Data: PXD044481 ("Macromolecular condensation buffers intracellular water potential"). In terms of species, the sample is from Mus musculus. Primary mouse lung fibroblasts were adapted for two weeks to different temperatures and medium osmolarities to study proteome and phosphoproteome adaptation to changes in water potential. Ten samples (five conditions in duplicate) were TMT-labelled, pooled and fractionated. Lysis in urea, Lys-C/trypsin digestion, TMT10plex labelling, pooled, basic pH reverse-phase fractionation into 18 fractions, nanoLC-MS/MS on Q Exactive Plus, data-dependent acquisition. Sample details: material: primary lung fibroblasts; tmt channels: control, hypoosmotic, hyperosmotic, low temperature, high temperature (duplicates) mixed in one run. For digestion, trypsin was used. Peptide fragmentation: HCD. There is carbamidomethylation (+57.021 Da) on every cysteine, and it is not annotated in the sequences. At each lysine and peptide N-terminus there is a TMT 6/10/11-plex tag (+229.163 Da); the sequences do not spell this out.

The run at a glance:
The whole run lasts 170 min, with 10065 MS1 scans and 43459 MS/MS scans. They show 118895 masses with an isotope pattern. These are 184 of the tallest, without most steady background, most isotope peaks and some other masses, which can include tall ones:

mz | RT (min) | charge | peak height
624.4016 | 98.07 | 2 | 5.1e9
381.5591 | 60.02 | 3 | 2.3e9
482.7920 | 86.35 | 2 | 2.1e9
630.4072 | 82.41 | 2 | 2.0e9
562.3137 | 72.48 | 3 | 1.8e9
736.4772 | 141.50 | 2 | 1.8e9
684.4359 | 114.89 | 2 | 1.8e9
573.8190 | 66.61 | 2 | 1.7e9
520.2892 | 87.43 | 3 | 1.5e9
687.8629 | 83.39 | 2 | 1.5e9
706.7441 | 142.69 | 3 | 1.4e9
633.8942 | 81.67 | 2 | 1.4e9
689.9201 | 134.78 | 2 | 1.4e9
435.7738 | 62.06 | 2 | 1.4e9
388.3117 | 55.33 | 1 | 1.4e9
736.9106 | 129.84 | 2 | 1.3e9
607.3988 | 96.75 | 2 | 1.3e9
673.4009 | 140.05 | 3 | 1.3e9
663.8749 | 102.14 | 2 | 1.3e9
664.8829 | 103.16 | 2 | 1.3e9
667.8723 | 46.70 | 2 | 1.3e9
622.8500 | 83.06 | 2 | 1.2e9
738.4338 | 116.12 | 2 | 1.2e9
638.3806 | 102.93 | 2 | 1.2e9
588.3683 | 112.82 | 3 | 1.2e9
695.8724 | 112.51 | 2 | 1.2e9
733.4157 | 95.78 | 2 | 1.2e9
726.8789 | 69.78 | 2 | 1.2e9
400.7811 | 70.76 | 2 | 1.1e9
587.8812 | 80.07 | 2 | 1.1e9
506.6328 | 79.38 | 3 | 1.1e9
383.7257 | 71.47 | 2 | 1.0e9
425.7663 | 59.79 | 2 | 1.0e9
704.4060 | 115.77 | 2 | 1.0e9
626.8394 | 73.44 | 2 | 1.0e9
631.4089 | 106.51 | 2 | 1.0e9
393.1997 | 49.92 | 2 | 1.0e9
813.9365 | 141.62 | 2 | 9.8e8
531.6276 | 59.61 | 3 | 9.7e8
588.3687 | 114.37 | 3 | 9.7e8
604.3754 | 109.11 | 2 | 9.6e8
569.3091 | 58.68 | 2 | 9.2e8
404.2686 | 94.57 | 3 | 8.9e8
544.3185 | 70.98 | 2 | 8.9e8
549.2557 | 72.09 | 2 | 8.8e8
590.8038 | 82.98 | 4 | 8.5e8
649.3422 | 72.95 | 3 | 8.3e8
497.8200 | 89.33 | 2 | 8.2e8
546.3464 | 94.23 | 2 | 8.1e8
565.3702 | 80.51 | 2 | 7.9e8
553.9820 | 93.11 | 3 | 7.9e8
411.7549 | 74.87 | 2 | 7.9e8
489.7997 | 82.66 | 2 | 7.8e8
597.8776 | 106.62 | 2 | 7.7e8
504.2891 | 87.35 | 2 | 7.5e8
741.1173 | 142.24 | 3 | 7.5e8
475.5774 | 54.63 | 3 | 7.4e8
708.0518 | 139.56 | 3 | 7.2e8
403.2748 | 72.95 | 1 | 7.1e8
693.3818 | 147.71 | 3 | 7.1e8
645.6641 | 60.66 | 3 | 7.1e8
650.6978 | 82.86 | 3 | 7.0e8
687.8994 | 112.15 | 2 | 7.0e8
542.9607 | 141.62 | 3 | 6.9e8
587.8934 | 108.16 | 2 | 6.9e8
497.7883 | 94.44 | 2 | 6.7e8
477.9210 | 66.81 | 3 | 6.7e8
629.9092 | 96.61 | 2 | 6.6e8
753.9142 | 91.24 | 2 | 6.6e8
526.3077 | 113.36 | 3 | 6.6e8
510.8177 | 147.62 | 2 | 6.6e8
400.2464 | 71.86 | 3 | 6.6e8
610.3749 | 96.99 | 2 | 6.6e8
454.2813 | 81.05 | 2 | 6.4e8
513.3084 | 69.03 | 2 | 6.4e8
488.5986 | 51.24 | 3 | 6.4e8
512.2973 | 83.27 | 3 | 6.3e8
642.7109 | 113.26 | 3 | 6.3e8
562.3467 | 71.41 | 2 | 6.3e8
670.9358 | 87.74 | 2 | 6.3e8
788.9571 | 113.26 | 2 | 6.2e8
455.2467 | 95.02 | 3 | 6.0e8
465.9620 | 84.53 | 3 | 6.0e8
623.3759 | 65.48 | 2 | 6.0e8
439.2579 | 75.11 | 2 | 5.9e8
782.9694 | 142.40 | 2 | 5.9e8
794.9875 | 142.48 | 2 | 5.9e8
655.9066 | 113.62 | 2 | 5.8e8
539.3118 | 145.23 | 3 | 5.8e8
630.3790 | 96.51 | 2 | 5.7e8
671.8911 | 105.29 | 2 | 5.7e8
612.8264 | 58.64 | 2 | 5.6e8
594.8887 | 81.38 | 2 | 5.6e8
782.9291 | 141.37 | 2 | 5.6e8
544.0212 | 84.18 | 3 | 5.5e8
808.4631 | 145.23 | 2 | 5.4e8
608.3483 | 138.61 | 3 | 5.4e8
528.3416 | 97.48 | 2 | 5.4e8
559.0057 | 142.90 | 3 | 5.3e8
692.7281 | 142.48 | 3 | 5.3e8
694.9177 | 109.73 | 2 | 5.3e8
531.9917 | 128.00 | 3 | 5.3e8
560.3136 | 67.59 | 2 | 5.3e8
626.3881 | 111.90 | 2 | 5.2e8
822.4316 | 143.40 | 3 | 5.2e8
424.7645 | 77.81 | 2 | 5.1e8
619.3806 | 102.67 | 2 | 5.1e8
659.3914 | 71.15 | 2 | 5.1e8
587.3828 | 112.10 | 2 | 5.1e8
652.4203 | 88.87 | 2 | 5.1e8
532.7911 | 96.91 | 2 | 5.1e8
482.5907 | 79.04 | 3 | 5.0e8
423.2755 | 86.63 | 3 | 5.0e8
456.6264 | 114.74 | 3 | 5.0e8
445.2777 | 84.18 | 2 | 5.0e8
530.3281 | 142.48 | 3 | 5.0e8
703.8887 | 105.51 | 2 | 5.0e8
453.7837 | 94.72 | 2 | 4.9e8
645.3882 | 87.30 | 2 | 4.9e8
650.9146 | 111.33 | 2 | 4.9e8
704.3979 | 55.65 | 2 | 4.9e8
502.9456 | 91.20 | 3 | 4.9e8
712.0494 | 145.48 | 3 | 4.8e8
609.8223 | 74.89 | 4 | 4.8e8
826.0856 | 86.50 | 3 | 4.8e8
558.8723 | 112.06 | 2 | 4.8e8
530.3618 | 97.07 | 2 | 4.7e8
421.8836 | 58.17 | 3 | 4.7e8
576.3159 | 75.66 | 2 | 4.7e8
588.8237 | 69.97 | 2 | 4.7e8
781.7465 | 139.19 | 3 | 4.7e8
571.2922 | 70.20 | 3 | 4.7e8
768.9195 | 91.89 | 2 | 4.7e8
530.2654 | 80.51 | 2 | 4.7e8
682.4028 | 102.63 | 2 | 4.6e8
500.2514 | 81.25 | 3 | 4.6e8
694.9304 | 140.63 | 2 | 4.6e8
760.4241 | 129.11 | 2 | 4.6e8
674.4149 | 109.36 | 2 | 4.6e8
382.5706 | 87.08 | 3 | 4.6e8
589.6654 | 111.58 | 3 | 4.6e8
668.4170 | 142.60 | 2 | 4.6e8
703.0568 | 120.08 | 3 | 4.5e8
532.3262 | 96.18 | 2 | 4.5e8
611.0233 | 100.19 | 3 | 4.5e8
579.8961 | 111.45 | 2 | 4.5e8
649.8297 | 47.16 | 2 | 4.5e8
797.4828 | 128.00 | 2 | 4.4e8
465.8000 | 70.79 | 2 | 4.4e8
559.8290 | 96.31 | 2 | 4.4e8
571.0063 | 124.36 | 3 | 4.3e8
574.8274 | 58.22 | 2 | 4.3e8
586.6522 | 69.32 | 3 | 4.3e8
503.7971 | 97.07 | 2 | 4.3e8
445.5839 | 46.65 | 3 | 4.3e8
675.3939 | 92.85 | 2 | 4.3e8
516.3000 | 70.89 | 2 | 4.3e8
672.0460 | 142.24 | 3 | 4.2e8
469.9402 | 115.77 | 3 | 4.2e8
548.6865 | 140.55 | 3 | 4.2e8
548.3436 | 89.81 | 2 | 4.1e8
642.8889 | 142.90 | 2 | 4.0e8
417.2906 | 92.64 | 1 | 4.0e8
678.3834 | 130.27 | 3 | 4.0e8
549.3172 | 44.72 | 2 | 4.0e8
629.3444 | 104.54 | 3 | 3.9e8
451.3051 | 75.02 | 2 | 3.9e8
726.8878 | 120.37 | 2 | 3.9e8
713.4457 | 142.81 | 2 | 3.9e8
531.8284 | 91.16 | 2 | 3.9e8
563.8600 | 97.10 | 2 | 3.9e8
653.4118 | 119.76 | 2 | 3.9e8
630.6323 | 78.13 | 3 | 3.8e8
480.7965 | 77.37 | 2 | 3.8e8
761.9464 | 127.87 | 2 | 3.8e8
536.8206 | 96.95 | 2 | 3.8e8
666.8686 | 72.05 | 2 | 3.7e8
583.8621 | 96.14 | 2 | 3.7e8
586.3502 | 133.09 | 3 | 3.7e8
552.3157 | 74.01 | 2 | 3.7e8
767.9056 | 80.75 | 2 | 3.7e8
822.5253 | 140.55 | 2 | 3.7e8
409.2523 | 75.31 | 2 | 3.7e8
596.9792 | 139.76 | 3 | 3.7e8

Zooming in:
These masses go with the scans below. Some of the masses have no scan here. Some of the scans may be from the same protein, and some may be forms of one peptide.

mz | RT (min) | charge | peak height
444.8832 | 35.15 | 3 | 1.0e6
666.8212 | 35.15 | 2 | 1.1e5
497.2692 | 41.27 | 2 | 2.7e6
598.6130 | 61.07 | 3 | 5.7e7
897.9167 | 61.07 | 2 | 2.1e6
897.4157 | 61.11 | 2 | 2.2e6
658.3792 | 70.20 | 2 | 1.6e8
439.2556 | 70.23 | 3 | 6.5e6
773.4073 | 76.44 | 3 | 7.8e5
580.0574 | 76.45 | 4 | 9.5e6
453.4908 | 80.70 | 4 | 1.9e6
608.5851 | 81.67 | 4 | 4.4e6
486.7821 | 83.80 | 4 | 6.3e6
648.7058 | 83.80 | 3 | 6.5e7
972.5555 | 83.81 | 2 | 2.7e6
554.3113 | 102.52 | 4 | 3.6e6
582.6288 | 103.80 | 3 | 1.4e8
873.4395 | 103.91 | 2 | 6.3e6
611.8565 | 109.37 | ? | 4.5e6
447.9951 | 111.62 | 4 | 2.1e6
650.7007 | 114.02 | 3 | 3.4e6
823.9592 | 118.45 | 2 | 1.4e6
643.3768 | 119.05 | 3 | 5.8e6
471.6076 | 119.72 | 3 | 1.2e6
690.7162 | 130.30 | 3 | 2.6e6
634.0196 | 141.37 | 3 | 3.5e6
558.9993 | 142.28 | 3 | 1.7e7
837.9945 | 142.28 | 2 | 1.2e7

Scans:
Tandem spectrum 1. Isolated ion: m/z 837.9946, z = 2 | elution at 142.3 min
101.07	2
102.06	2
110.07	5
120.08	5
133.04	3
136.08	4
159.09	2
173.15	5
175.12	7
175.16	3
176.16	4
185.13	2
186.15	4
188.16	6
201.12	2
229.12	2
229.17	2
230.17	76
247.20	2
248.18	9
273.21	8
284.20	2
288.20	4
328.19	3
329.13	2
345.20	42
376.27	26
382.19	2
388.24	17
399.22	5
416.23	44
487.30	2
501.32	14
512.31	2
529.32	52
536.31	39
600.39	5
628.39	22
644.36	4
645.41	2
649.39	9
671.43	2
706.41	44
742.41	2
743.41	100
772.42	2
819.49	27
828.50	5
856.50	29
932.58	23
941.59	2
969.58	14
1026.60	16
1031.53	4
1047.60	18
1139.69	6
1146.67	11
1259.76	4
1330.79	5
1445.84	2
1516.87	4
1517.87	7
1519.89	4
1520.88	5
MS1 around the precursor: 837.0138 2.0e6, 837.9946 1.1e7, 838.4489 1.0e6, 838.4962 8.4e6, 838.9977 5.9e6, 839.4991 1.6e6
Rank 1: DALVDIIGICK
Probability: 99%
Runners-up: none close
From: Replication protein A 70 kDa DNA-binding subunit (Rpa1, Q8VEE4)
Annotation:
m/z 376.27: y1
m/z 536.31: y2
m/z 649.39: y3
m/z 706.41: y4
m/z 819.49: y5
m/z 932.58: y6
m/z 1047.60: y7
m/z 1146.67: y8
m/z 1259.76: y9
m/z 1330.79: y10
m/z 345.20: b1
m/z 416.23: b2
m/z 529.32: b3
m/z 628.39: b4
m/z 743.41: b5
m/z 856.50: b6
m/z 969.58: b7
m/z 1026.60: b8
m/z 1139.69: b9
m/z 388.24: a2
m/z 501.32: a3
m/z 600.39: a4
m/z 828.50: a6
m/z 941.59: a7
m/z 185.13: internal AL
m/z 201.12: internal DI-CO
m/z 229.12: internal DI
m/z 284.20: internal ALV
m/z 328.19: internal LVD
m/z 399.22: internal ALVD
m/z 133.04: C(cam) immonium
m/z 230.17: whole tag

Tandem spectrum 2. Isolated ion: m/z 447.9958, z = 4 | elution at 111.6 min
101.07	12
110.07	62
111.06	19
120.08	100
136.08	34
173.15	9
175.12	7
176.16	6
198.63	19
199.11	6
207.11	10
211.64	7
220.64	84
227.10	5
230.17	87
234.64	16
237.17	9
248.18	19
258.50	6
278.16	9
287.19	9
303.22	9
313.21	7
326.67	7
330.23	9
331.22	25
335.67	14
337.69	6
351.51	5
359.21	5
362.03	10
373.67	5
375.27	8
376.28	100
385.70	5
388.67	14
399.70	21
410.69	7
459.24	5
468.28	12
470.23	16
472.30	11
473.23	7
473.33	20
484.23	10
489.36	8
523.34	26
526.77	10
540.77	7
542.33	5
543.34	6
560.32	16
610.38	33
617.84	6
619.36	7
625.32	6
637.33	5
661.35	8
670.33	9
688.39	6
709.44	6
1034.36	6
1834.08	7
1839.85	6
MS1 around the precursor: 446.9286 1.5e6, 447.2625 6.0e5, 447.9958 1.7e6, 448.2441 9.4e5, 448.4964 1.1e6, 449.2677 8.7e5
Rank 1: none found

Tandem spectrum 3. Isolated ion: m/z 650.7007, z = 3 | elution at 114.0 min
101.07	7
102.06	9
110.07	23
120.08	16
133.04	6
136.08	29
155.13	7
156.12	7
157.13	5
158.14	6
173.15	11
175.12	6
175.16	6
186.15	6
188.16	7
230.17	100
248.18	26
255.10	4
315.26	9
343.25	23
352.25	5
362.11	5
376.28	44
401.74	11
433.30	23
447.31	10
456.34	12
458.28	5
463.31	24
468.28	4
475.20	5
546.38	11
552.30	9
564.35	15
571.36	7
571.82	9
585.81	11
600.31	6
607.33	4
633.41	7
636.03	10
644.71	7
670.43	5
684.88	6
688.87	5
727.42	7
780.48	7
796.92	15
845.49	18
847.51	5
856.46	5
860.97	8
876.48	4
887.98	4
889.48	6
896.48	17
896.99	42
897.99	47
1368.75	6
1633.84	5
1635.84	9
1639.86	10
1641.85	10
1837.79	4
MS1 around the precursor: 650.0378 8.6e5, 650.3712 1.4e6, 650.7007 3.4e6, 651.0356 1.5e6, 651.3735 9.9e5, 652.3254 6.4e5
Rank 1: MKETAEAYLGK plus a sodium ion in place of a proton (+21.982 Da), site not determined
Probability: 90%
Runners-up: none close
From: Endoplasmic reticulum chaperone BiP (Hspa5, P20029)
Annotation:
m/z 376.28: y1
m/z 433.30: y2
m/z 546.38: y3
m/z 780.48: y5
m/z 552.30: y8++
m/z 847.51: b3
m/z 585.81: b6++
m/z 102.06: E immonium
m/z 136.08: Y immonium
m/z 230.17: whole tag

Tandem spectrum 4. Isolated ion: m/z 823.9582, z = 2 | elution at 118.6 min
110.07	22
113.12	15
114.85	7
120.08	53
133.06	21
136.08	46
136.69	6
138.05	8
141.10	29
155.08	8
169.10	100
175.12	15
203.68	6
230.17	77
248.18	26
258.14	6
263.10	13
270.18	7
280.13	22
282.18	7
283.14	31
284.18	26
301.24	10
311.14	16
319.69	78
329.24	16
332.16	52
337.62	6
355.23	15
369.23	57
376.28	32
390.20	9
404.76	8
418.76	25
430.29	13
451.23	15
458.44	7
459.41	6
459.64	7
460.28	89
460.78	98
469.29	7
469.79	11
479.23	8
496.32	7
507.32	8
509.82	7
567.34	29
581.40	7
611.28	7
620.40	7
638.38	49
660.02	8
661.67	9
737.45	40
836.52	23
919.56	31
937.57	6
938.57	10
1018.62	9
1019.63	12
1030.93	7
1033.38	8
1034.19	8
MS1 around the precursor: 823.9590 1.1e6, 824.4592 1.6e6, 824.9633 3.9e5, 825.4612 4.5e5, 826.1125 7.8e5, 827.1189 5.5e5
Rank 1: VTHAVVTVPAYFN
Probability: 99%
Runners-up: none close
From: Endoplasmic reticulum chaperone BiP (Hspa5, P20029)
Annotation:
m/z 133.06: y1
m/z 280.13: y2
m/z 611.28: y5
m/z 329.24: b1
m/z 430.29: b2
m/z 567.34: b3
m/z 638.38: b4
m/z 737.45: b5
m/z 836.52: b6
m/z 418.76: b6++
m/z 937.57: b7
m/z 469.29: b7++
m/z 263.10: y2-NH3
m/z 919.56: b7-H2O
m/z 460.28: b7-H2O++
m/z 1018.62: b8-H2O
m/z 509.82: b8-H2O++
m/z 301.24: a1
m/z 270.18: internal AVV
m/z 332.16: internal PAY
m/z 479.23: internal PAYF
m/z 110.07: H immonium
m/z 120.08: F immonium
m/z 136.08: Y immonium
m/z 230.17: whole tag
m/z 460.78: b7-H2O++ M+1

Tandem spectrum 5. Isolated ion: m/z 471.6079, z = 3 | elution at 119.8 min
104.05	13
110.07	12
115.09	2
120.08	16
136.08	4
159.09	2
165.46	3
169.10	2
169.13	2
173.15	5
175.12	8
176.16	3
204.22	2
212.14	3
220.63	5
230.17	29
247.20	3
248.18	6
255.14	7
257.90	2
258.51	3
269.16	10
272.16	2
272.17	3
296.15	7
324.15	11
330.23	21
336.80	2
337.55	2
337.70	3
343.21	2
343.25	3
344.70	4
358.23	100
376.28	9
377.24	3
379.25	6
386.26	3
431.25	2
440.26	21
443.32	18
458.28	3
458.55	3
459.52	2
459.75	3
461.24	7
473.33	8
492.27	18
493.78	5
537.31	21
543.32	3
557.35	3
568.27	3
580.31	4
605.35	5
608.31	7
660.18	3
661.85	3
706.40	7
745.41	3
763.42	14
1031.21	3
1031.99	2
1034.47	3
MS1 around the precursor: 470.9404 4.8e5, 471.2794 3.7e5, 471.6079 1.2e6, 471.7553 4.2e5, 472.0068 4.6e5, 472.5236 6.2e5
Rank 1: FDLTGIPPAPR
Probability: 99%
Runners-up: none close
From: Endoplasmic reticulum chaperone BiP (Hspa5, P20029) (or a close relative)
Annotation:
m/z 175.12: y1
m/z 272.17: y2
m/z 343.21: y3
m/z 440.26: y4
m/z 220.63: y4++
m/z 537.31: y5
m/z 269.16: y5++
m/z 377.24: b1
m/z 492.27: b2
m/z 605.35: b3
m/z 706.40: b4
m/z 763.42: b5
m/z 255.14: y2-NH3
m/z 745.41: b5-H2O
m/z 272.16: internal LTG
m/z 120.08: F immonium
m/z 230.17: whole tag

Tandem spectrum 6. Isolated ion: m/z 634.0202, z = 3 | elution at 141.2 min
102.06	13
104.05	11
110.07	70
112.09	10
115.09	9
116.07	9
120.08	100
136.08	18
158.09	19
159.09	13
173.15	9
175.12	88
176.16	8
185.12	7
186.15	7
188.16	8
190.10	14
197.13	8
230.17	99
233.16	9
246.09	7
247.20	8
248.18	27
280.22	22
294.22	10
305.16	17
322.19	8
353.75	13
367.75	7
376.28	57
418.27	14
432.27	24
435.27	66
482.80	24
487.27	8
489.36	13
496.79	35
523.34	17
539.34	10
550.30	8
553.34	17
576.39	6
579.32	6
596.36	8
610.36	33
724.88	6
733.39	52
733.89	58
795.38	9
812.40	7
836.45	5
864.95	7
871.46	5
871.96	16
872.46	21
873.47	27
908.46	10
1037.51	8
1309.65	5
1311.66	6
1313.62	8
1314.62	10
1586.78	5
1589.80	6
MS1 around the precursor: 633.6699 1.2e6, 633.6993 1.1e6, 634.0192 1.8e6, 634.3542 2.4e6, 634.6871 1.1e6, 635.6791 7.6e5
Rank 1: KFEELNMDLFR
Probability: 99%
Runners-up: none close
From: Endoplasmic reticulum chaperone BiP (Hspa5, P20029)
Annotation:
m/z 175.12: y1
m/z 322.19: y2
m/z 435.27: y3
m/z 550.30: y4
m/z 795.38: y6
m/z 908.46: y7
m/z 1037.51: y8
m/z 1313.62: y10
m/z 294.22: b1++
m/z 367.75: b2++
m/z 432.27: b3++
m/z 496.79: b4++
m/z 553.34: b5++
m/z 610.36: b6++
m/z 733.39: b8++
m/z 158.09: y1-NH3
m/z 305.16: y2-NH3
m/z 724.88: b8-NH3++
m/z 246.09: internal NM
m/z 102.06: E immonium
m/z 104.05: M immonium
m/z 112.09: R-NH3 immonium
m/z 120.08: F immonium
m/z 230.17: whole tag
m/z 733.89: b8++ M+1
m/z 1314.62: y10 M+1

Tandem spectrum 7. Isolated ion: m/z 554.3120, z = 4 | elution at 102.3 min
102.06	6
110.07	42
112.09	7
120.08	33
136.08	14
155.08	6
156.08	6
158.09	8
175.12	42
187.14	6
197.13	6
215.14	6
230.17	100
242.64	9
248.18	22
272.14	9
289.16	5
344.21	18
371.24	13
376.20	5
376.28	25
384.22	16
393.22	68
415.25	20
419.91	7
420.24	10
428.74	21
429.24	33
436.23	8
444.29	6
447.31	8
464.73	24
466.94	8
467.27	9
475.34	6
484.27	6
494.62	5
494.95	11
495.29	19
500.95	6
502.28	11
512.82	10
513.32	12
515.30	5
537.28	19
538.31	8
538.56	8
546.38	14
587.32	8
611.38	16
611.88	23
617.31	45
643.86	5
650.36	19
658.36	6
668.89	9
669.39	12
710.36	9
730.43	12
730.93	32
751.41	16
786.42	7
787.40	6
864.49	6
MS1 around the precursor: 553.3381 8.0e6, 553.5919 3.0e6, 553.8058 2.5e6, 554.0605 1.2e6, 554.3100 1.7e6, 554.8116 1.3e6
Rank 1: NASDM(ox)IDKLTLTFNR via the M+1 peak
Probability: 90%
Runners-up: none close
From: ATP synthase F(1) complex subunit gamma, mitochondrial (Atp5f1c, Q91VR2)
Annotation:
m/z 175.12: y1
m/z 289.16: y2
m/z 436.23: y3
m/z 537.28: y4
m/z 650.36: y5
m/z 751.41: y6
m/z 864.49: y7
m/z 611.38: y8++
m/z 668.89: y9++
m/z 428.74: y12++++
m/z 344.21: b1
m/z 415.25: b2
m/z 502.28: b3
m/z 617.31: b4
m/z 158.09: y1-NH3
m/z 272.14: y2-NH3
m/z 484.27: b3-H2O
m/z 112.09: R-NH3 immonium
m/z 120.08: F immonium
m/z 230.17: whole tag
m/z 611.88: y8++ M+1
m/z 669.39: y9++ M+1

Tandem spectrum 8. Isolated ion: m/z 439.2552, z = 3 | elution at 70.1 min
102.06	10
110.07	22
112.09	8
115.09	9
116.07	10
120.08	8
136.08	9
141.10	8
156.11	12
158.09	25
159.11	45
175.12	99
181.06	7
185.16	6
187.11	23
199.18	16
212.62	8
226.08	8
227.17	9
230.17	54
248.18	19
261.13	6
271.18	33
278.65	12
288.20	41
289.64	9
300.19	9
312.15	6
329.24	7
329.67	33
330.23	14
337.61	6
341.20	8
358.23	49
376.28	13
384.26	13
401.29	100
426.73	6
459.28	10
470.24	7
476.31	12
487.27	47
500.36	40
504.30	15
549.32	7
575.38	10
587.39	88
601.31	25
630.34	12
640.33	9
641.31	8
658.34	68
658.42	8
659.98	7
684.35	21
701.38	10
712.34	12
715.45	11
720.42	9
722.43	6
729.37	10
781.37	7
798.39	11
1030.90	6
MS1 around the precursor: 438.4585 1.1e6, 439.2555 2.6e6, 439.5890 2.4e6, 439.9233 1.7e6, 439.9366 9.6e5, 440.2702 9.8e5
Rank 1: QENGASVILR
Probability: 99%
Runners-up: none close
From: Elongation factor 1-delta (Eef1d, P57776)
Annotation:
m/z 175.12: y1
m/z 288.20: y2
m/z 401.29: y3
m/z 500.36: y4
m/z 587.39: y5
m/z 658.42: y6
m/z 715.45: y7
m/z 358.23: b1
m/z 487.27: b2
m/z 601.31: b3
m/z 658.34: b4
m/z 729.37: b5
m/z 158.09: y1-NH3
m/z 271.18: y2-NH3
m/z 384.26: y3-NH3
m/z 470.24: b2-NH3
m/z 640.33: b4-H2O
m/z 641.31: b4-NH3
m/z 712.34: b5-NH3
m/z 798.39: b6-H2O
m/z 330.23: a1
m/z 459.28: a2
m/z 630.34: a4
m/z 701.38: a5
m/z 159.11: internal SV-CO
m/z 187.11: internal SV
m/z 199.18: internal IL-CO
m/z 227.17: internal IL
m/z 300.19: internal SVI
m/z 102.06: E immonium
m/z 112.09: R-NH3 immonium
m/z 230.17: whole tag

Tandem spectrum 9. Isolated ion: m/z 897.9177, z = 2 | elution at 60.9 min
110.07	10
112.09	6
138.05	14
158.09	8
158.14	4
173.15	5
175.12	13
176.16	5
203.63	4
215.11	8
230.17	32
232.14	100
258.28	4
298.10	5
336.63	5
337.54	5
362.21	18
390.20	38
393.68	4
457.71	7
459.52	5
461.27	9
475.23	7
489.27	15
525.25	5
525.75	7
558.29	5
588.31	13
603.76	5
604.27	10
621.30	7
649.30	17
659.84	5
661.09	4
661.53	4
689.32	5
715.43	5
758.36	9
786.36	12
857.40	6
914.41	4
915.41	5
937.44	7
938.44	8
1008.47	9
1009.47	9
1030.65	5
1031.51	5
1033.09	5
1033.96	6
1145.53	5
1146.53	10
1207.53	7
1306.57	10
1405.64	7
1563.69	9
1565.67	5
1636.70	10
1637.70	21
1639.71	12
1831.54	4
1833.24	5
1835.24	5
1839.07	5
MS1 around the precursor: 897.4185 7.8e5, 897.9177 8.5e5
Rank 1: CVCHAGYELGADGR via the M+1 peak
Probability: 99%
Runners-up: none close
From: Multiple epidermal growth factor-like domains protein 6 (Megf6, Q80V70)
Annotation:
m/z 175.12: y1
m/z 232.14: y2
m/z 475.23: y5
m/z 588.31: y6
m/z 937.44: y9
m/z 1008.47: y10
m/z 1145.53: y11
m/z 390.20: b1
m/z 489.27: b2
m/z 649.30: b3
m/z 786.36: b4
m/z 857.40: b5
m/z 914.41: b6
m/z 603.76: b8++
m/z 158.09: y1-NH3
m/z 215.11: y2-NH3
m/z 362.21: a1
m/z 461.27: a2
m/z 621.30: a3
m/z 758.36: a4
m/z 298.10: internal CH
m/z 110.07: H immonium
m/z 112.09: R-NH3 immonium
m/z 230.17: whole tag
m/z 604.27: b8++ M+1
m/z 915.41: b6 M+1
m/z 938.44: y9 M+1
m/z 1009.47: y10 M+1
m/z 1146.53: y11 M+1

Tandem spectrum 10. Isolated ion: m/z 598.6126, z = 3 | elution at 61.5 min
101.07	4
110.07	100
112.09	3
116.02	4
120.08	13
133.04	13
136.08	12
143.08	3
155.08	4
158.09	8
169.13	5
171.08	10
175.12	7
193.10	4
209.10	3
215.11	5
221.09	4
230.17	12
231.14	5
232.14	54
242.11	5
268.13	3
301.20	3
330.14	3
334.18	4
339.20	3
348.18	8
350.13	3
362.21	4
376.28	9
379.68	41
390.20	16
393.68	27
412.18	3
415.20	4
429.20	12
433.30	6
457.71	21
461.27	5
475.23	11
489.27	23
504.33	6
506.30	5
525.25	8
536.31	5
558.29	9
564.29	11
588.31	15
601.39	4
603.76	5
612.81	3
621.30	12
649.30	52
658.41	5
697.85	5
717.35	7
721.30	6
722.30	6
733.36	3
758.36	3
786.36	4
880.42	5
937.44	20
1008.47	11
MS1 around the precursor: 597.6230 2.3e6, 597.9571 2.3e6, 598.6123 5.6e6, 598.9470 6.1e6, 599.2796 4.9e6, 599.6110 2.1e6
Rank 1: CVCHAGYELGADGR
Probability: 99%
Runners-up: none close
From: Multiple epidermal growth factor-like domains protein 6 (Megf6, Q80V70)
Annotation:
m/z 175.12: y1
m/z 232.14: y2
m/z 475.23: y5
m/z 588.31: y6
m/z 717.35: y7
m/z 880.42: y8
m/z 937.44: y9
m/z 1008.47: y10
m/z 390.20: b1
m/z 489.27: b2
m/z 649.30: b3
m/z 786.36: b4
m/z 393.68: b4++
m/z 429.20: b5++
m/z 457.71: b6++
m/z 603.76: b8++
m/z 158.09: y1-NH3
m/z 215.11: y2-NH3
m/z 330.14: y3-NH3
m/z 362.21: a1
m/z 461.27: a2
m/z 621.30: a3
m/z 758.36: a4
m/z 193.10: internal GY-CO
m/z 209.10: internal HA
m/z 221.09: internal GY
m/z 350.13: internal GYE
m/z 110.07: H immonium
m/z 112.09: R-NH3 immonium
m/z 133.04: C(cam) immonium
m/z 136.08: Y immonium
m/z 230.17: whole tag

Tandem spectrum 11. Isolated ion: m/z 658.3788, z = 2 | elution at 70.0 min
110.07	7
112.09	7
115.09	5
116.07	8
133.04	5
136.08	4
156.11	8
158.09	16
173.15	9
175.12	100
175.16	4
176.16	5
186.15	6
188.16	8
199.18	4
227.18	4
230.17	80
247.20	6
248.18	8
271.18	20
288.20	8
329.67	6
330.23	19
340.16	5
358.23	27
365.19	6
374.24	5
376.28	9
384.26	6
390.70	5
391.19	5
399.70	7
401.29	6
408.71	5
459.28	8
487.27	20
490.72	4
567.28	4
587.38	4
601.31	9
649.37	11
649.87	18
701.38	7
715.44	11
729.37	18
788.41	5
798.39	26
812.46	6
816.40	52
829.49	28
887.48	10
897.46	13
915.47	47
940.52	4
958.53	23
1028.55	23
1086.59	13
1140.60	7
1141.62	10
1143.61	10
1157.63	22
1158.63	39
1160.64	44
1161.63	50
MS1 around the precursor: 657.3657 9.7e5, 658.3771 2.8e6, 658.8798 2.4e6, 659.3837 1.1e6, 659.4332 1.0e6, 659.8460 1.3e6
Same neutral mass as scan 8, at another charge and at about the same time. Shared peaks include that scan's b2, b3, b5, y1, y2, y3, y5 and y7.
Rank 1: QENGASVILR
Probability: 99%
Runners-up: none close
From: Elongation factor 1-delta (Eef1d, P57776)
Annotation:
m/z 175.12: y1
m/z 288.20: y2
m/z 401.29: y3
m/z 587.38: y5
m/z 715.44: y7
m/z 829.49: y8
m/z 958.53: y9
m/z 358.23: b1
m/z 487.27: b2
m/z 601.31: b3
m/z 729.37: b5
m/z 816.40: b6
m/z 915.47: b7
m/z 1028.55: b8
m/z 158.09: y1-NH3
m/z 271.18: y2-NH3
m/z 384.26: y3-NH3
m/z 812.46: y8-NH3
m/z 940.52: y9-H2O
m/z 798.39: b6-H2O
m/z 897.46: b7-H2O
m/z 330.23: a1
m/z 459.28: a2
m/z 701.38: a5
m/z 788.41: a6
m/z 887.48: a7
m/z 649.37: prec-H2O++
m/z 649.87: prec-NH3++
m/z 199.18: internal IL-CO
m/z 227.18: internal IL
m/z 112.09: R-NH3 immonium
m/z 230.17: whole tag

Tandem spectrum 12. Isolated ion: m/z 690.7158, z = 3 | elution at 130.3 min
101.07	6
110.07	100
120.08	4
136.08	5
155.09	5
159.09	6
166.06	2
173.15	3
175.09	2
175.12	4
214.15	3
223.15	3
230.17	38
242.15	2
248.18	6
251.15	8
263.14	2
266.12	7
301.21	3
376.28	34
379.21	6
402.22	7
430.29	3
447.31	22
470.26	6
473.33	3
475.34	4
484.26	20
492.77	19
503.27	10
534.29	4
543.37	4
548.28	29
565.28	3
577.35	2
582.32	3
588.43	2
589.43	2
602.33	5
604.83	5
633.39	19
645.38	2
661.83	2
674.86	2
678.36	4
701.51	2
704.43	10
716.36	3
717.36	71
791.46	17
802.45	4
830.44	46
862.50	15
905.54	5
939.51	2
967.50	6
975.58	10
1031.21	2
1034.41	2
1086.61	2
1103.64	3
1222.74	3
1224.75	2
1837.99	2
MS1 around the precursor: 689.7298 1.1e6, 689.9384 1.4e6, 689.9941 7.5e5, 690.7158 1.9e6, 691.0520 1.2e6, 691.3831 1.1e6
Rank 1: SGEVDLHQLASAWAK
Probability: 99%
Runners-up: none close
From: FERRY endosomal RAB5 effector complex subunit 3 (Ferry3, Q91YN0)
Annotation:
m/z 376.28: y1
m/z 447.31: y2
m/z 633.39: y3
m/z 704.43: y4
m/z 791.46: y5
m/z 862.50: y6
m/z 975.58: y7
m/z 1103.64: y8
m/z 503.27: b3
m/z 602.33: b4
m/z 717.36: b5
m/z 830.44: b6
m/z 967.50: b7
m/z 484.26: b7++
m/z 548.28: b8++
m/z 604.83: b9++
m/z 430.29: y2-NH3
m/z 1086.61: y8-NH3
m/z 674.86: b11-H2O++
m/z 802.45: a6
m/z 939.51: a7
m/z 214.15: internal QL-CO
m/z 223.15: internal LH-CO
m/z 242.15: internal QL
m/z 251.15: internal LH
m/z 266.12: internal HQ
m/z 379.21: internal LHQ
m/z 101.07: Q immonium
m/z 110.07: H immonium
m/z 159.09: W immonium
m/z 230.17: whole tag
Further peaks fit a co-eluting peptide: GDYILIVK, charge 2, m/z 689.94; its peaks: b2 402.22, y2 475.34, b3 565.28, y3 588.43, b4 678.36, y4 701.51

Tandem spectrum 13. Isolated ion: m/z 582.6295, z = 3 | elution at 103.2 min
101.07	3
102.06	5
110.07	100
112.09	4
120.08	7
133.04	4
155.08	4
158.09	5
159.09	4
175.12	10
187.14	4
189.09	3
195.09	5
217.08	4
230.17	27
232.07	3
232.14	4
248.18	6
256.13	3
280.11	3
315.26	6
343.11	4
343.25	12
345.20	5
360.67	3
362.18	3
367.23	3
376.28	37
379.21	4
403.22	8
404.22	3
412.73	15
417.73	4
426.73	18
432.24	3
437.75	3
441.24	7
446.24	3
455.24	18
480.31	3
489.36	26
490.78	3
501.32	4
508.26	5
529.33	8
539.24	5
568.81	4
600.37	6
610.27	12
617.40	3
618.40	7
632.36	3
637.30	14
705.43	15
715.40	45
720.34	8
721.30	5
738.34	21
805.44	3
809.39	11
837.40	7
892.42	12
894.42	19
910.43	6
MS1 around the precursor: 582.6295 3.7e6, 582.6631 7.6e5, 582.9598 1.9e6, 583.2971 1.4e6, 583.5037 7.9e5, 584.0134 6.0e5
Rank 1: LWADHGVQACFGR
Probability: 99%
Runners-up: none close
From: Guanine nucleotide-binding protein G(i) subunit alpha-2 (Gnai2, P08752)
Annotation:
m/z 175.12: y1
m/z 232.14: y2
m/z 379.21: y3
m/z 539.24: y4
m/z 610.27: y5
m/z 738.34: y6
m/z 837.40: y7
m/z 894.42: y8
m/z 343.25: b1
m/z 529.33: b2
m/z 600.37: b3
m/z 715.40: b4
m/z 426.73: b5++
m/z 455.24: b6++
m/z 568.81: b8++
m/z 158.09: y1-NH3
m/z 362.18: y3-NH3
m/z 417.73: b5-H2O++
m/z 446.24: b6-H2O++
m/z 315.26: a1
m/z 195.09: internal HG
m/z 232.07: internal AC
m/z 101.07: Q immonium
m/z 110.07: H immonium
m/z 112.09: R-NH3 immonium
m/z 120.08: F immonium
m/z 133.04: C(cam) immonium
m/z 159.09: W immonium
m/z 230.17: whole tag

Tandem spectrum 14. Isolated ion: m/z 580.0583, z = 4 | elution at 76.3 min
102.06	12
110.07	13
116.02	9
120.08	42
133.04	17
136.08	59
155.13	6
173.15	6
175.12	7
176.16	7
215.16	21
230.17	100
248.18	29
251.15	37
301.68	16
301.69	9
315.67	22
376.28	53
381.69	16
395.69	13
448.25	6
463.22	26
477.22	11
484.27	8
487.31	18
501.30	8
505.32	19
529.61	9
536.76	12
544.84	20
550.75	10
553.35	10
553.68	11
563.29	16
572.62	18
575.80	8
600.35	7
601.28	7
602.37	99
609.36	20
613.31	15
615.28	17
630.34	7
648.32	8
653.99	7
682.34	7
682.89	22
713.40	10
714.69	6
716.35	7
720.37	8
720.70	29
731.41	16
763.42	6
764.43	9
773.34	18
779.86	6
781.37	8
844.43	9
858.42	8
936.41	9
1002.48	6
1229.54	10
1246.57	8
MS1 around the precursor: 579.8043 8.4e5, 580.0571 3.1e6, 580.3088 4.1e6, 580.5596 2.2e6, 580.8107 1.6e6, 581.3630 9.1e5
Rank 1: RDECYFEKEPEK
Probability: 99%
Runners-up: none close
From: Stonin-1 (Ston1, Q8CDJ8)
Annotation:
m/z 376.28: y1
m/z 505.32: y2
m/z 602.37: y3
m/z 301.69: y3++
m/z 731.41: y4
m/z 544.84: y5++
m/z 609.36: y6++
m/z 682.89: y7++
m/z 764.43: y8++
m/z 501.30: b2
m/z 251.15: b2++
m/z 630.34: b3
m/z 315.67: b3++
m/z 395.69: b4++
m/z 477.22: b5++
m/z 550.75: b6++
m/z 1229.54: b7
m/z 615.28: b7++
m/z 529.61: b8+++
m/z 858.42: b9++
m/z 572.62: b9+++
m/z 487.31: y2-H2O
m/z 713.40: y4-H2O
m/z 600.35: y6-H2O++
m/z 484.27: b2-NH3
m/z 613.31: b3-NH3
m/z 773.34: b4-NH3
m/z 936.41: b5-NH3
m/z 575.80: prec-NH3++++
m/z 763.42: internal FEKE
m/z 102.06: E immonium
m/z 120.08: F immonium
m/z 133.04: C(cam) immonium
m/z 136.08: Y immonium
m/z 230.17: whole tag

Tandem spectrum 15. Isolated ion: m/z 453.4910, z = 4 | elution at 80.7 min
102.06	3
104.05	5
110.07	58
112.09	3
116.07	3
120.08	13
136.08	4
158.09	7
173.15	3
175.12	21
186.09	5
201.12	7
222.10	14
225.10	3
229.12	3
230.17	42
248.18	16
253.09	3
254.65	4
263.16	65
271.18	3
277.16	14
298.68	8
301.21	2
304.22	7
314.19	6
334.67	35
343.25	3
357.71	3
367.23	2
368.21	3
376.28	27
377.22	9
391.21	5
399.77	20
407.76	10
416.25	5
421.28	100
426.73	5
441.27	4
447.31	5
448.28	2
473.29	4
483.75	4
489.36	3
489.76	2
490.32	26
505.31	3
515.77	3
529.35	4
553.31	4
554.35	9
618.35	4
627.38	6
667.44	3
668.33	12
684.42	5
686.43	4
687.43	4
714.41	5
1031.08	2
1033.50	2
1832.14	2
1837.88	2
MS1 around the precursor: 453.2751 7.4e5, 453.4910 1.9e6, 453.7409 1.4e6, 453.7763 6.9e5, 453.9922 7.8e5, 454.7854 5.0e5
Rank 1: WHDIANMSHNK
Probability: 99%
Runners-up: none close
From: Tyrosine-protein phosphatase non-receptor type 21 (Ptpn21, Q62136)
Annotation:
m/z 376.28: y1
m/z 490.32: y2
m/z 627.38: y3
m/z 314.19: y3++
m/z 714.41: y4
m/z 357.71: y4++
m/z 515.77: y7++
m/z 416.25: b1
m/z 553.31: b2
m/z 277.16: b2++
m/z 668.33: b3
m/z 334.67: b3++
m/z 391.21: b4++
m/z 426.73: b5++
m/z 483.75: b6++
m/z 473.29: y2-NH3
m/z 104.05: M immonium
m/z 110.07: H immonium
m/z 230.17: whole tag

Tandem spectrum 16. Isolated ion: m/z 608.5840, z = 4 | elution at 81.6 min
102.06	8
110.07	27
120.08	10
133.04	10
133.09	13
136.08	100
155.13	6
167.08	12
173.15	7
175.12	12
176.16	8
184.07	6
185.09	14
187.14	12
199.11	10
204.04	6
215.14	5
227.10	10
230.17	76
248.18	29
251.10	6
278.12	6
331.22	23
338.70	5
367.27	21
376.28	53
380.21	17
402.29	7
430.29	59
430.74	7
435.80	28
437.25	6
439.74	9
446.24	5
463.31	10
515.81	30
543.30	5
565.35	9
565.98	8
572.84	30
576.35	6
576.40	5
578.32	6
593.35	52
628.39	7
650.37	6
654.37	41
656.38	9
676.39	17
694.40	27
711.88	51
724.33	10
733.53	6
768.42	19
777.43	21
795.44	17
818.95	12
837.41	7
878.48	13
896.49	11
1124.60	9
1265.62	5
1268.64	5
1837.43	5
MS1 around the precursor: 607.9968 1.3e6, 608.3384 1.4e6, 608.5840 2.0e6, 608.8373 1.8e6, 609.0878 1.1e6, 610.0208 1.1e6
Rank 1: TVYTTTLDYNCHKK
Probability: 99%
Runners-up: none close
From: Refilin-B (Rflnb, Q5SVD0)
Annotation:
m/z 376.28: y1
m/z 733.53: y2
m/z 367.27: y2++
m/z 435.80: y3++
m/z 515.81: y4++
m/z 572.84: y5++
m/z 654.37: y6++
m/z 711.88: y7++
m/z 768.42: y8++
m/z 818.95: y9++
m/z 331.22: b1
m/z 430.29: b2
m/z 593.35: b3
m/z 694.40: b4
m/z 795.44: b5
m/z 896.49: b6
m/z 1124.60: b8
m/z 676.39: b4-H2O
m/z 777.43: b5-H2O
m/z 878.48: b6-H2O
m/z 402.29: a2
m/z 565.35: a3
m/z 187.14: internal TL-CO
m/z 215.14: internal TL
m/z 110.07: H immonium
m/z 133.04: C(cam) immonium
m/z 136.08: Y immonium
m/z 230.17: whole tag

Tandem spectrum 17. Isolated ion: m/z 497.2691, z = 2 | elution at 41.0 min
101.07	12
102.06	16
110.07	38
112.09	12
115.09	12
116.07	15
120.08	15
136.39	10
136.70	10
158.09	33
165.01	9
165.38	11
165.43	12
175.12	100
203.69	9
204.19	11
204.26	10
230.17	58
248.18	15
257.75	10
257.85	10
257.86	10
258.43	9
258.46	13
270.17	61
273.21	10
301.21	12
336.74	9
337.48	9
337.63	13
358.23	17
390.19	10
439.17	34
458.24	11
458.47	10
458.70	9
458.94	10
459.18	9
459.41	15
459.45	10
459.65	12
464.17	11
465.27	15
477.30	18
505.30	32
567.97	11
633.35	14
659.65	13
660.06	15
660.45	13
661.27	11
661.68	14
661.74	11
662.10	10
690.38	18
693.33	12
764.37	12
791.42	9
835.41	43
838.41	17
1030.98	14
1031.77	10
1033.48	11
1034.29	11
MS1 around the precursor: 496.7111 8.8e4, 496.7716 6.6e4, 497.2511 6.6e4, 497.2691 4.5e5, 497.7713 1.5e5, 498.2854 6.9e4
Rank 1: AGFQGER
Probability: 95%
Runners-up: none close
From: Multiple epidermal growth factor-like domains protein 6 (Megf6, Q80V70)
Annotation:
m/z 175.12: y1
m/z 693.33: y6
m/z 301.21: b1
m/z 358.23: b2
m/z 505.30: b3
m/z 633.35: b4
m/z 690.38: b5
m/z 158.09: y1-NH3
m/z 273.21: a1
m/z 477.30: a3
m/z 101.07: Q immonium
m/z 102.06: E immonium
m/z 112.09: R-NH3 immonium
m/z 120.08: F immonium
m/z 230.17: whole tag

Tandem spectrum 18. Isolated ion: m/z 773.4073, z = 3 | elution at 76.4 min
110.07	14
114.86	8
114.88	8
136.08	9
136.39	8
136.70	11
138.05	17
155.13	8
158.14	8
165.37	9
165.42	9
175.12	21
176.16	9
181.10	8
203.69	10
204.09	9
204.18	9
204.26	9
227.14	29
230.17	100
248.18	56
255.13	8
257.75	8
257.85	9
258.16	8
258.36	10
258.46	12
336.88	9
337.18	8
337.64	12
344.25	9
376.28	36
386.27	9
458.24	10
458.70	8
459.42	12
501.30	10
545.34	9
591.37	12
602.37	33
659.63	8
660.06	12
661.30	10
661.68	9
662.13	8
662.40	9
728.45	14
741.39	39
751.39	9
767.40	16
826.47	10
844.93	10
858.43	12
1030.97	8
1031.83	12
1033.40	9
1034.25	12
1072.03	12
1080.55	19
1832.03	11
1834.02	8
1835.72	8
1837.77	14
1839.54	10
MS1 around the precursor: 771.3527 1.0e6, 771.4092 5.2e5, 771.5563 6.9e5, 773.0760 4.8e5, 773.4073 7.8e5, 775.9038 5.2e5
Rank 1: RDECYFEKEPEK via the M+1 peak
Probability: 45%
Runners-up: none close
From: Stonin-1 (Ston1, Q8CDJ8), if the peptide is right
Annotation:
m/z 376.28: y1
m/z 602.37: y3
m/z 386.27: b1
m/z 501.30: b2
m/z 858.43: b9++
m/z 767.40: prec-NH3+++
m/z 136.08: Y immonium
m/z 230.17: whole tag

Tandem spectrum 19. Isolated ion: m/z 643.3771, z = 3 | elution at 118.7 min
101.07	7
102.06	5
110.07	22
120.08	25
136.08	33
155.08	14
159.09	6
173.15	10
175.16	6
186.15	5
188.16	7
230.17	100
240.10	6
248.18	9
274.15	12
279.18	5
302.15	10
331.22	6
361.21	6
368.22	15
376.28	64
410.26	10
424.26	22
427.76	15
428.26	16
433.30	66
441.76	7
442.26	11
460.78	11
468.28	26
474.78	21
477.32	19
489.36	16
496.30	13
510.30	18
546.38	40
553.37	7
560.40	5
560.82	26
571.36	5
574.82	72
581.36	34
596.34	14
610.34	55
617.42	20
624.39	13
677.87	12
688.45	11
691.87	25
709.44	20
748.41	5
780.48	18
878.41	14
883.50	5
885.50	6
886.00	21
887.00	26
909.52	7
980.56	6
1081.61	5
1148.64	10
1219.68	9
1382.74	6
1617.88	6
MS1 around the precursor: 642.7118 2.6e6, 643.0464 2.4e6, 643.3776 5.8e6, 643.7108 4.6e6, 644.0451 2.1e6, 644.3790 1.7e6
Against scan 3, the neutral mass is about 21.97 Da lighter. The peaks in common include scan 3's y1, y2, y3 and y5. Shifted by that mass, divided by the ion's charge: that scan's b6++ to 574.82.
Rank 1: MKETAEAYLGK
Probability: 99%
Runners-up: none close
From: Endoplasmic reticulum chaperone BiP (Hspa5, P20029)
Annotation:
m/z 376.28: y1
m/z 433.30: y2
m/z 546.38: y3
m/z 709.44: y4
m/z 780.48: y5
m/z 909.52: y6
m/z 980.56: y7
m/z 1081.61: y8
m/z 361.21: b1
m/z 424.26: b3++
m/z 474.78: b4++
m/z 510.30: b5++
m/z 1148.64: b6
m/z 574.82: b6++
m/z 1219.68: b7
m/z 610.34: b7++
m/z 1382.74: b8
m/z 691.87: b8++
m/z 748.41: b9++
m/z 102.06: E immonium
m/z 136.08: Y immonium
m/z 230.17: whole tag

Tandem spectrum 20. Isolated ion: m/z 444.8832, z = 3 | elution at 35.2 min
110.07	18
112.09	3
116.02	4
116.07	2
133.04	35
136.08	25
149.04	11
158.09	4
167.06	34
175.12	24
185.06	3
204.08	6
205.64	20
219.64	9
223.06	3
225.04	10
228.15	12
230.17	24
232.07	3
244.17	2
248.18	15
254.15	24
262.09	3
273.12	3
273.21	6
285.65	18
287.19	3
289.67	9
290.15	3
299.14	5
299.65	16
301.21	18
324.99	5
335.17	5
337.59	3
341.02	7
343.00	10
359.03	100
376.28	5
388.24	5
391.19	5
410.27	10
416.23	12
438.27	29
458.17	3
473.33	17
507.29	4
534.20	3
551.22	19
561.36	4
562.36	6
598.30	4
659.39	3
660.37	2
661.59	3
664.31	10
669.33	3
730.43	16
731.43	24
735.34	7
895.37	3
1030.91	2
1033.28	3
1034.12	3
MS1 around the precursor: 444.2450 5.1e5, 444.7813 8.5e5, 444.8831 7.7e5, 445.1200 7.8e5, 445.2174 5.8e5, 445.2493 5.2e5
Rank 1: AHCAICTDR
Probability: 99%
Runners-up: none close
From: Protein kinase C iota type (Prkci, Q62074)
Annotation:
m/z 175.12: y1
m/z 290.15: y2
m/z 391.19: y3
m/z 551.22: y4
m/z 664.31: y5
m/z 735.34: y6
m/z 895.37: y7
m/z 301.21: b1
m/z 438.27: b2
m/z 219.64: b2++
m/z 598.30: b3
m/z 299.65: b3++
m/z 669.33: b4
m/z 335.17: b4++
m/z 158.09: y1-NH3
m/z 273.12: y2-NH3
m/z 534.20: y4-NH3
m/z 273.21: a1
m/z 410.27: a2
m/z 110.07: H immonium
m/z 112.09: R-NH3 immonium
m/z 133.04: C(cam) immonium
m/z 230.17: whole tag

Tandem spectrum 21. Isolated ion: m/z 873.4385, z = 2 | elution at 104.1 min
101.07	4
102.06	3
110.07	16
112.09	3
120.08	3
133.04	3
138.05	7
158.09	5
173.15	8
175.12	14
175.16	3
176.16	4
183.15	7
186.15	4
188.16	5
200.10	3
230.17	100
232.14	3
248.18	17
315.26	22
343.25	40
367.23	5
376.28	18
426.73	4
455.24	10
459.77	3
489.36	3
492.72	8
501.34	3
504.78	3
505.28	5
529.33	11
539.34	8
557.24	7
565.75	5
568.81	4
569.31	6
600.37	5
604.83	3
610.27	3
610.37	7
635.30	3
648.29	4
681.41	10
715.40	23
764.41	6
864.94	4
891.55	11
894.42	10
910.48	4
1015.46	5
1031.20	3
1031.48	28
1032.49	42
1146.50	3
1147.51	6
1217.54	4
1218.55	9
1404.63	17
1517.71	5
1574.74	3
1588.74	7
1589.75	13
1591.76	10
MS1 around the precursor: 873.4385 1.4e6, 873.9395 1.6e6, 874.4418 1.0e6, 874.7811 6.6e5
The same neutral mass as scan 13, at another charge. Shared peaks include that scan's b3, b4, b6++, b8++, y1, y2, y5 and y8.
Rank 1: LWADHGVQACFGR
Probability: 99%
Runners-up: none close
From: Guanine nucleotide-binding protein G(i) subunit alpha-2 (Gnai2, P08752)
Annotation:
m/z 175.12: y1
m/z 232.14: y2
m/z 610.27: y5
m/z 894.42: y8
m/z 1031.48: y9
m/z 1146.50: y10
m/z 1217.54: y11
m/z 343.25: b1
m/z 529.33: b2
m/z 600.37: b3
m/z 715.40: b4
m/z 455.24: b6++
m/z 504.78: b7++
m/z 568.81: b8++
m/z 158.09: y1-NH3
m/z 315.26: a1
m/z 501.34: a2
m/z 101.07: Q immonium
m/z 110.07: H immonium
m/z 112.09: R-NH3 immonium
m/z 120.08: F immonium
m/z 133.04: C(cam) immonium
m/z 230.17: whole tag

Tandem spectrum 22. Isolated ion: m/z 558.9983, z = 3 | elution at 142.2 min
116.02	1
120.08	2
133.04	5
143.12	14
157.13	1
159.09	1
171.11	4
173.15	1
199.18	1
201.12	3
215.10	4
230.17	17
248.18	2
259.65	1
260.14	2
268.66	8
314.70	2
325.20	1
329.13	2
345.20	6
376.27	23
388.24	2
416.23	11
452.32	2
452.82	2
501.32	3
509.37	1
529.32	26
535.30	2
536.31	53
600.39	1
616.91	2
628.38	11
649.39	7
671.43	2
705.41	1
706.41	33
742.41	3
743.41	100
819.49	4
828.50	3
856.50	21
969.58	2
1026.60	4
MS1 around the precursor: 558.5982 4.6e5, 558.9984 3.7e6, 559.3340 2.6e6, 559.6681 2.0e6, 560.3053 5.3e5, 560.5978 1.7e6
The same neutral mass as scan 1, at another charge and at about the same time. Recurring here: scan 1's b6, b7, b8, y1, y2, y3, y4 and y5.
Rank 1: DALVDIIGICK
Probability: 99%
Runners-up: none close
From: Replication protein A 70 kDa DNA-binding subunit (Rpa1, Q8VEE4)
Annotation:
m/z 376.27: y1
m/z 536.31: y2
m/z 268.66: y2++
m/z 649.39: y3
m/z 325.20: y3++
m/z 706.41: y4
m/z 819.49: y5
m/z 345.20: b1
m/z 416.23: b2
m/z 529.32: b3
m/z 628.38: b4
m/z 743.41: b5
m/z 856.50: b6
m/z 969.58: b7
m/z 1026.60: b8
m/z 260.14: y2-NH3++
m/z 388.24: a2
m/z 501.32: a3
m/z 600.39: a4
m/z 828.50: a6
m/z 143.12: internal IG-CO
m/z 171.11: internal IG
m/z 215.10: internal VD
m/z 133.04: C(cam) immonium
m/z 230.17: whole tag

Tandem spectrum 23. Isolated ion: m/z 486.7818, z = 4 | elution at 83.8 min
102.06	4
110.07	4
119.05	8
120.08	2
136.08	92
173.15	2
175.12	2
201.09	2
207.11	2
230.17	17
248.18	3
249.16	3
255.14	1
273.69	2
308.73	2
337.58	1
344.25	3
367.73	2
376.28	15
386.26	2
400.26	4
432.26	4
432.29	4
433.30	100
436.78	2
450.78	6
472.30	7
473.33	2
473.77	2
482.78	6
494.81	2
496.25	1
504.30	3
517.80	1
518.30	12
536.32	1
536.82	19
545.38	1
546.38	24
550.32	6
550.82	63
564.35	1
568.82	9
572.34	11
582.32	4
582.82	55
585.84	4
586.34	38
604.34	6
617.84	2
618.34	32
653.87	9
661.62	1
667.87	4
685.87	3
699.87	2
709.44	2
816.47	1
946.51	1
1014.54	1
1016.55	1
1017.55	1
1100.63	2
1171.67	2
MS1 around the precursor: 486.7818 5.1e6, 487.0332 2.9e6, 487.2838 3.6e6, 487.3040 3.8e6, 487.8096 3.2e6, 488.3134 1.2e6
Against scan 19, this peptide measures about 15.99 Da heavier. The peaks in common include scan 19's y1, y2, y3 and y4. Moved by the same mass, divided by the ion's charge: that scan's b3++ to 432.26, b4++ to 482.78, b5++ to 518.30, b6++ to 582.82, b7++ to 618.34.
Rank 1: M(ox)KETAEAYLGK
Probability: 99%
Runners-up: none close
From: Endoplasmic reticulum chaperone BiP (Hspa5, P20029)
Annotation:
m/z 376.28: y1
m/z 433.30: y2
m/z 546.38: y3
m/z 273.69: y3++
m/z 709.44: y4
m/z 367.73: b2++
m/z 432.26: b3++
m/z 482.78: b4++
m/z 518.30: b5++
m/z 582.82: b6++
m/z 618.34: b7++
m/z 699.87: b8++
m/z 473.77: b4-H2O++
m/z 1100.63: b6-CH4SO
m/z 1171.67: b7-CH4SO
m/z 201.09: internal AE
m/z 102.06: E immonium
m/z 136.08: Y immonium
m/z 230.17: whole tag

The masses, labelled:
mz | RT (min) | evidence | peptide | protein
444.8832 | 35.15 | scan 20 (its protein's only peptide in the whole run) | AHCAICTDR | Prkci (rests on one peptide)
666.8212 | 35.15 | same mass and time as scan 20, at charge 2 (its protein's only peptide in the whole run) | AHCAICTDR | Prkci (rests on one peptide)
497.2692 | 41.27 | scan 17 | AGFQGER | Megf6
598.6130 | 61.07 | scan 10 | CVCHAGYELGADGR | Megf6
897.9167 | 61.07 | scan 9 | CVCHAGYELGADGR via the M+1 peak | Megf6
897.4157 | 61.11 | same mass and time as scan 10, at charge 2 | CVCHAGYELGADGR | Megf6
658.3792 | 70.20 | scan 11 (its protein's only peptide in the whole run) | QENGASVILR | Eef1d (rests on one peptide)
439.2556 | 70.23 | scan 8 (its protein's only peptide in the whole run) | QENGASVILR | Eef1d (rests on one peptide)
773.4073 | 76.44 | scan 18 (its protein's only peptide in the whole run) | RDECYFEKEPEK via the M+1 peak (only a guess) | Ston1, if the peptide is right (rests on one peptide)
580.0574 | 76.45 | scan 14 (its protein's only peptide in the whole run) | RDECYFEKEPEK | Ston1 (rests on one peptide)
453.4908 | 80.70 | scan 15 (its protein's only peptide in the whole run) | WHDIANMSHNK | Ptpn21 (rests on one peptide)
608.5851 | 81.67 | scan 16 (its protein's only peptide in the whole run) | TVYTTTLDYNCHKK | Rflnb (rests on one peptide)
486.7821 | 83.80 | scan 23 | M(ox)KETAEAYLGK | Hspa5
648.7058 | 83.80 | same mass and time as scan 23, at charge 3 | M(ox)KETAEAYLGK | Hspa5
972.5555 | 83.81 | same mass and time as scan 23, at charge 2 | M(ox)KETAEAYLGK | Hspa5
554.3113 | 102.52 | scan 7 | NASDM(ox)IDKLTLTFNR via the M+1 peak | Atp5f1c
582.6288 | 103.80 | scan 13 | LWADHGVQACFGR | Gnai2
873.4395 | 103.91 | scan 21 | LWADHGVQACFGR | Gnai2
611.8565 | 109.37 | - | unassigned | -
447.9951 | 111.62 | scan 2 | unassigned | -
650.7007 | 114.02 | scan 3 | MKETAEAYLGK with a sodium ion in place of a proton (+21.982 Da); the site is not settled | Hspa5
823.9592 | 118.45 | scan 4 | VTHAVVTVPAYFN | Hspa5
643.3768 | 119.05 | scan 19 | MKETAEAYLGK | Hspa5
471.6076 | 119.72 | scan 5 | FDLTGIPPAPR | Hspa5 (or a close relative)
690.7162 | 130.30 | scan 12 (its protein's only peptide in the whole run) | SGEVDLHQLASAWAK | Ferry3 (rests on one peptide)
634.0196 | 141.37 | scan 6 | KFEELNMDLFR | Hspa5
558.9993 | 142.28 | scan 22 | DALVDIIGICK | Rpa1
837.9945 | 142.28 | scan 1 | DALVDIIGICK | Rpa1

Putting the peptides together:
- Scans 3, 4, 5, 6, 19 and 23: 4 peptides of Endoplasmic reticulum chaperone BiP (Hspa5, P20029). These scans cover residues 154-164, 166-178, 327-337 and 483-493 of its 655 residues. 1 of the peptides could also come from a close relative.
- Scans 9, 10 and 17: 2 peptides of Multiple epidermal growth factor-like domains protein 6 (Megf6, Q80V70). These scans cover residues 311-324 and 677-683 of its 1572 residues.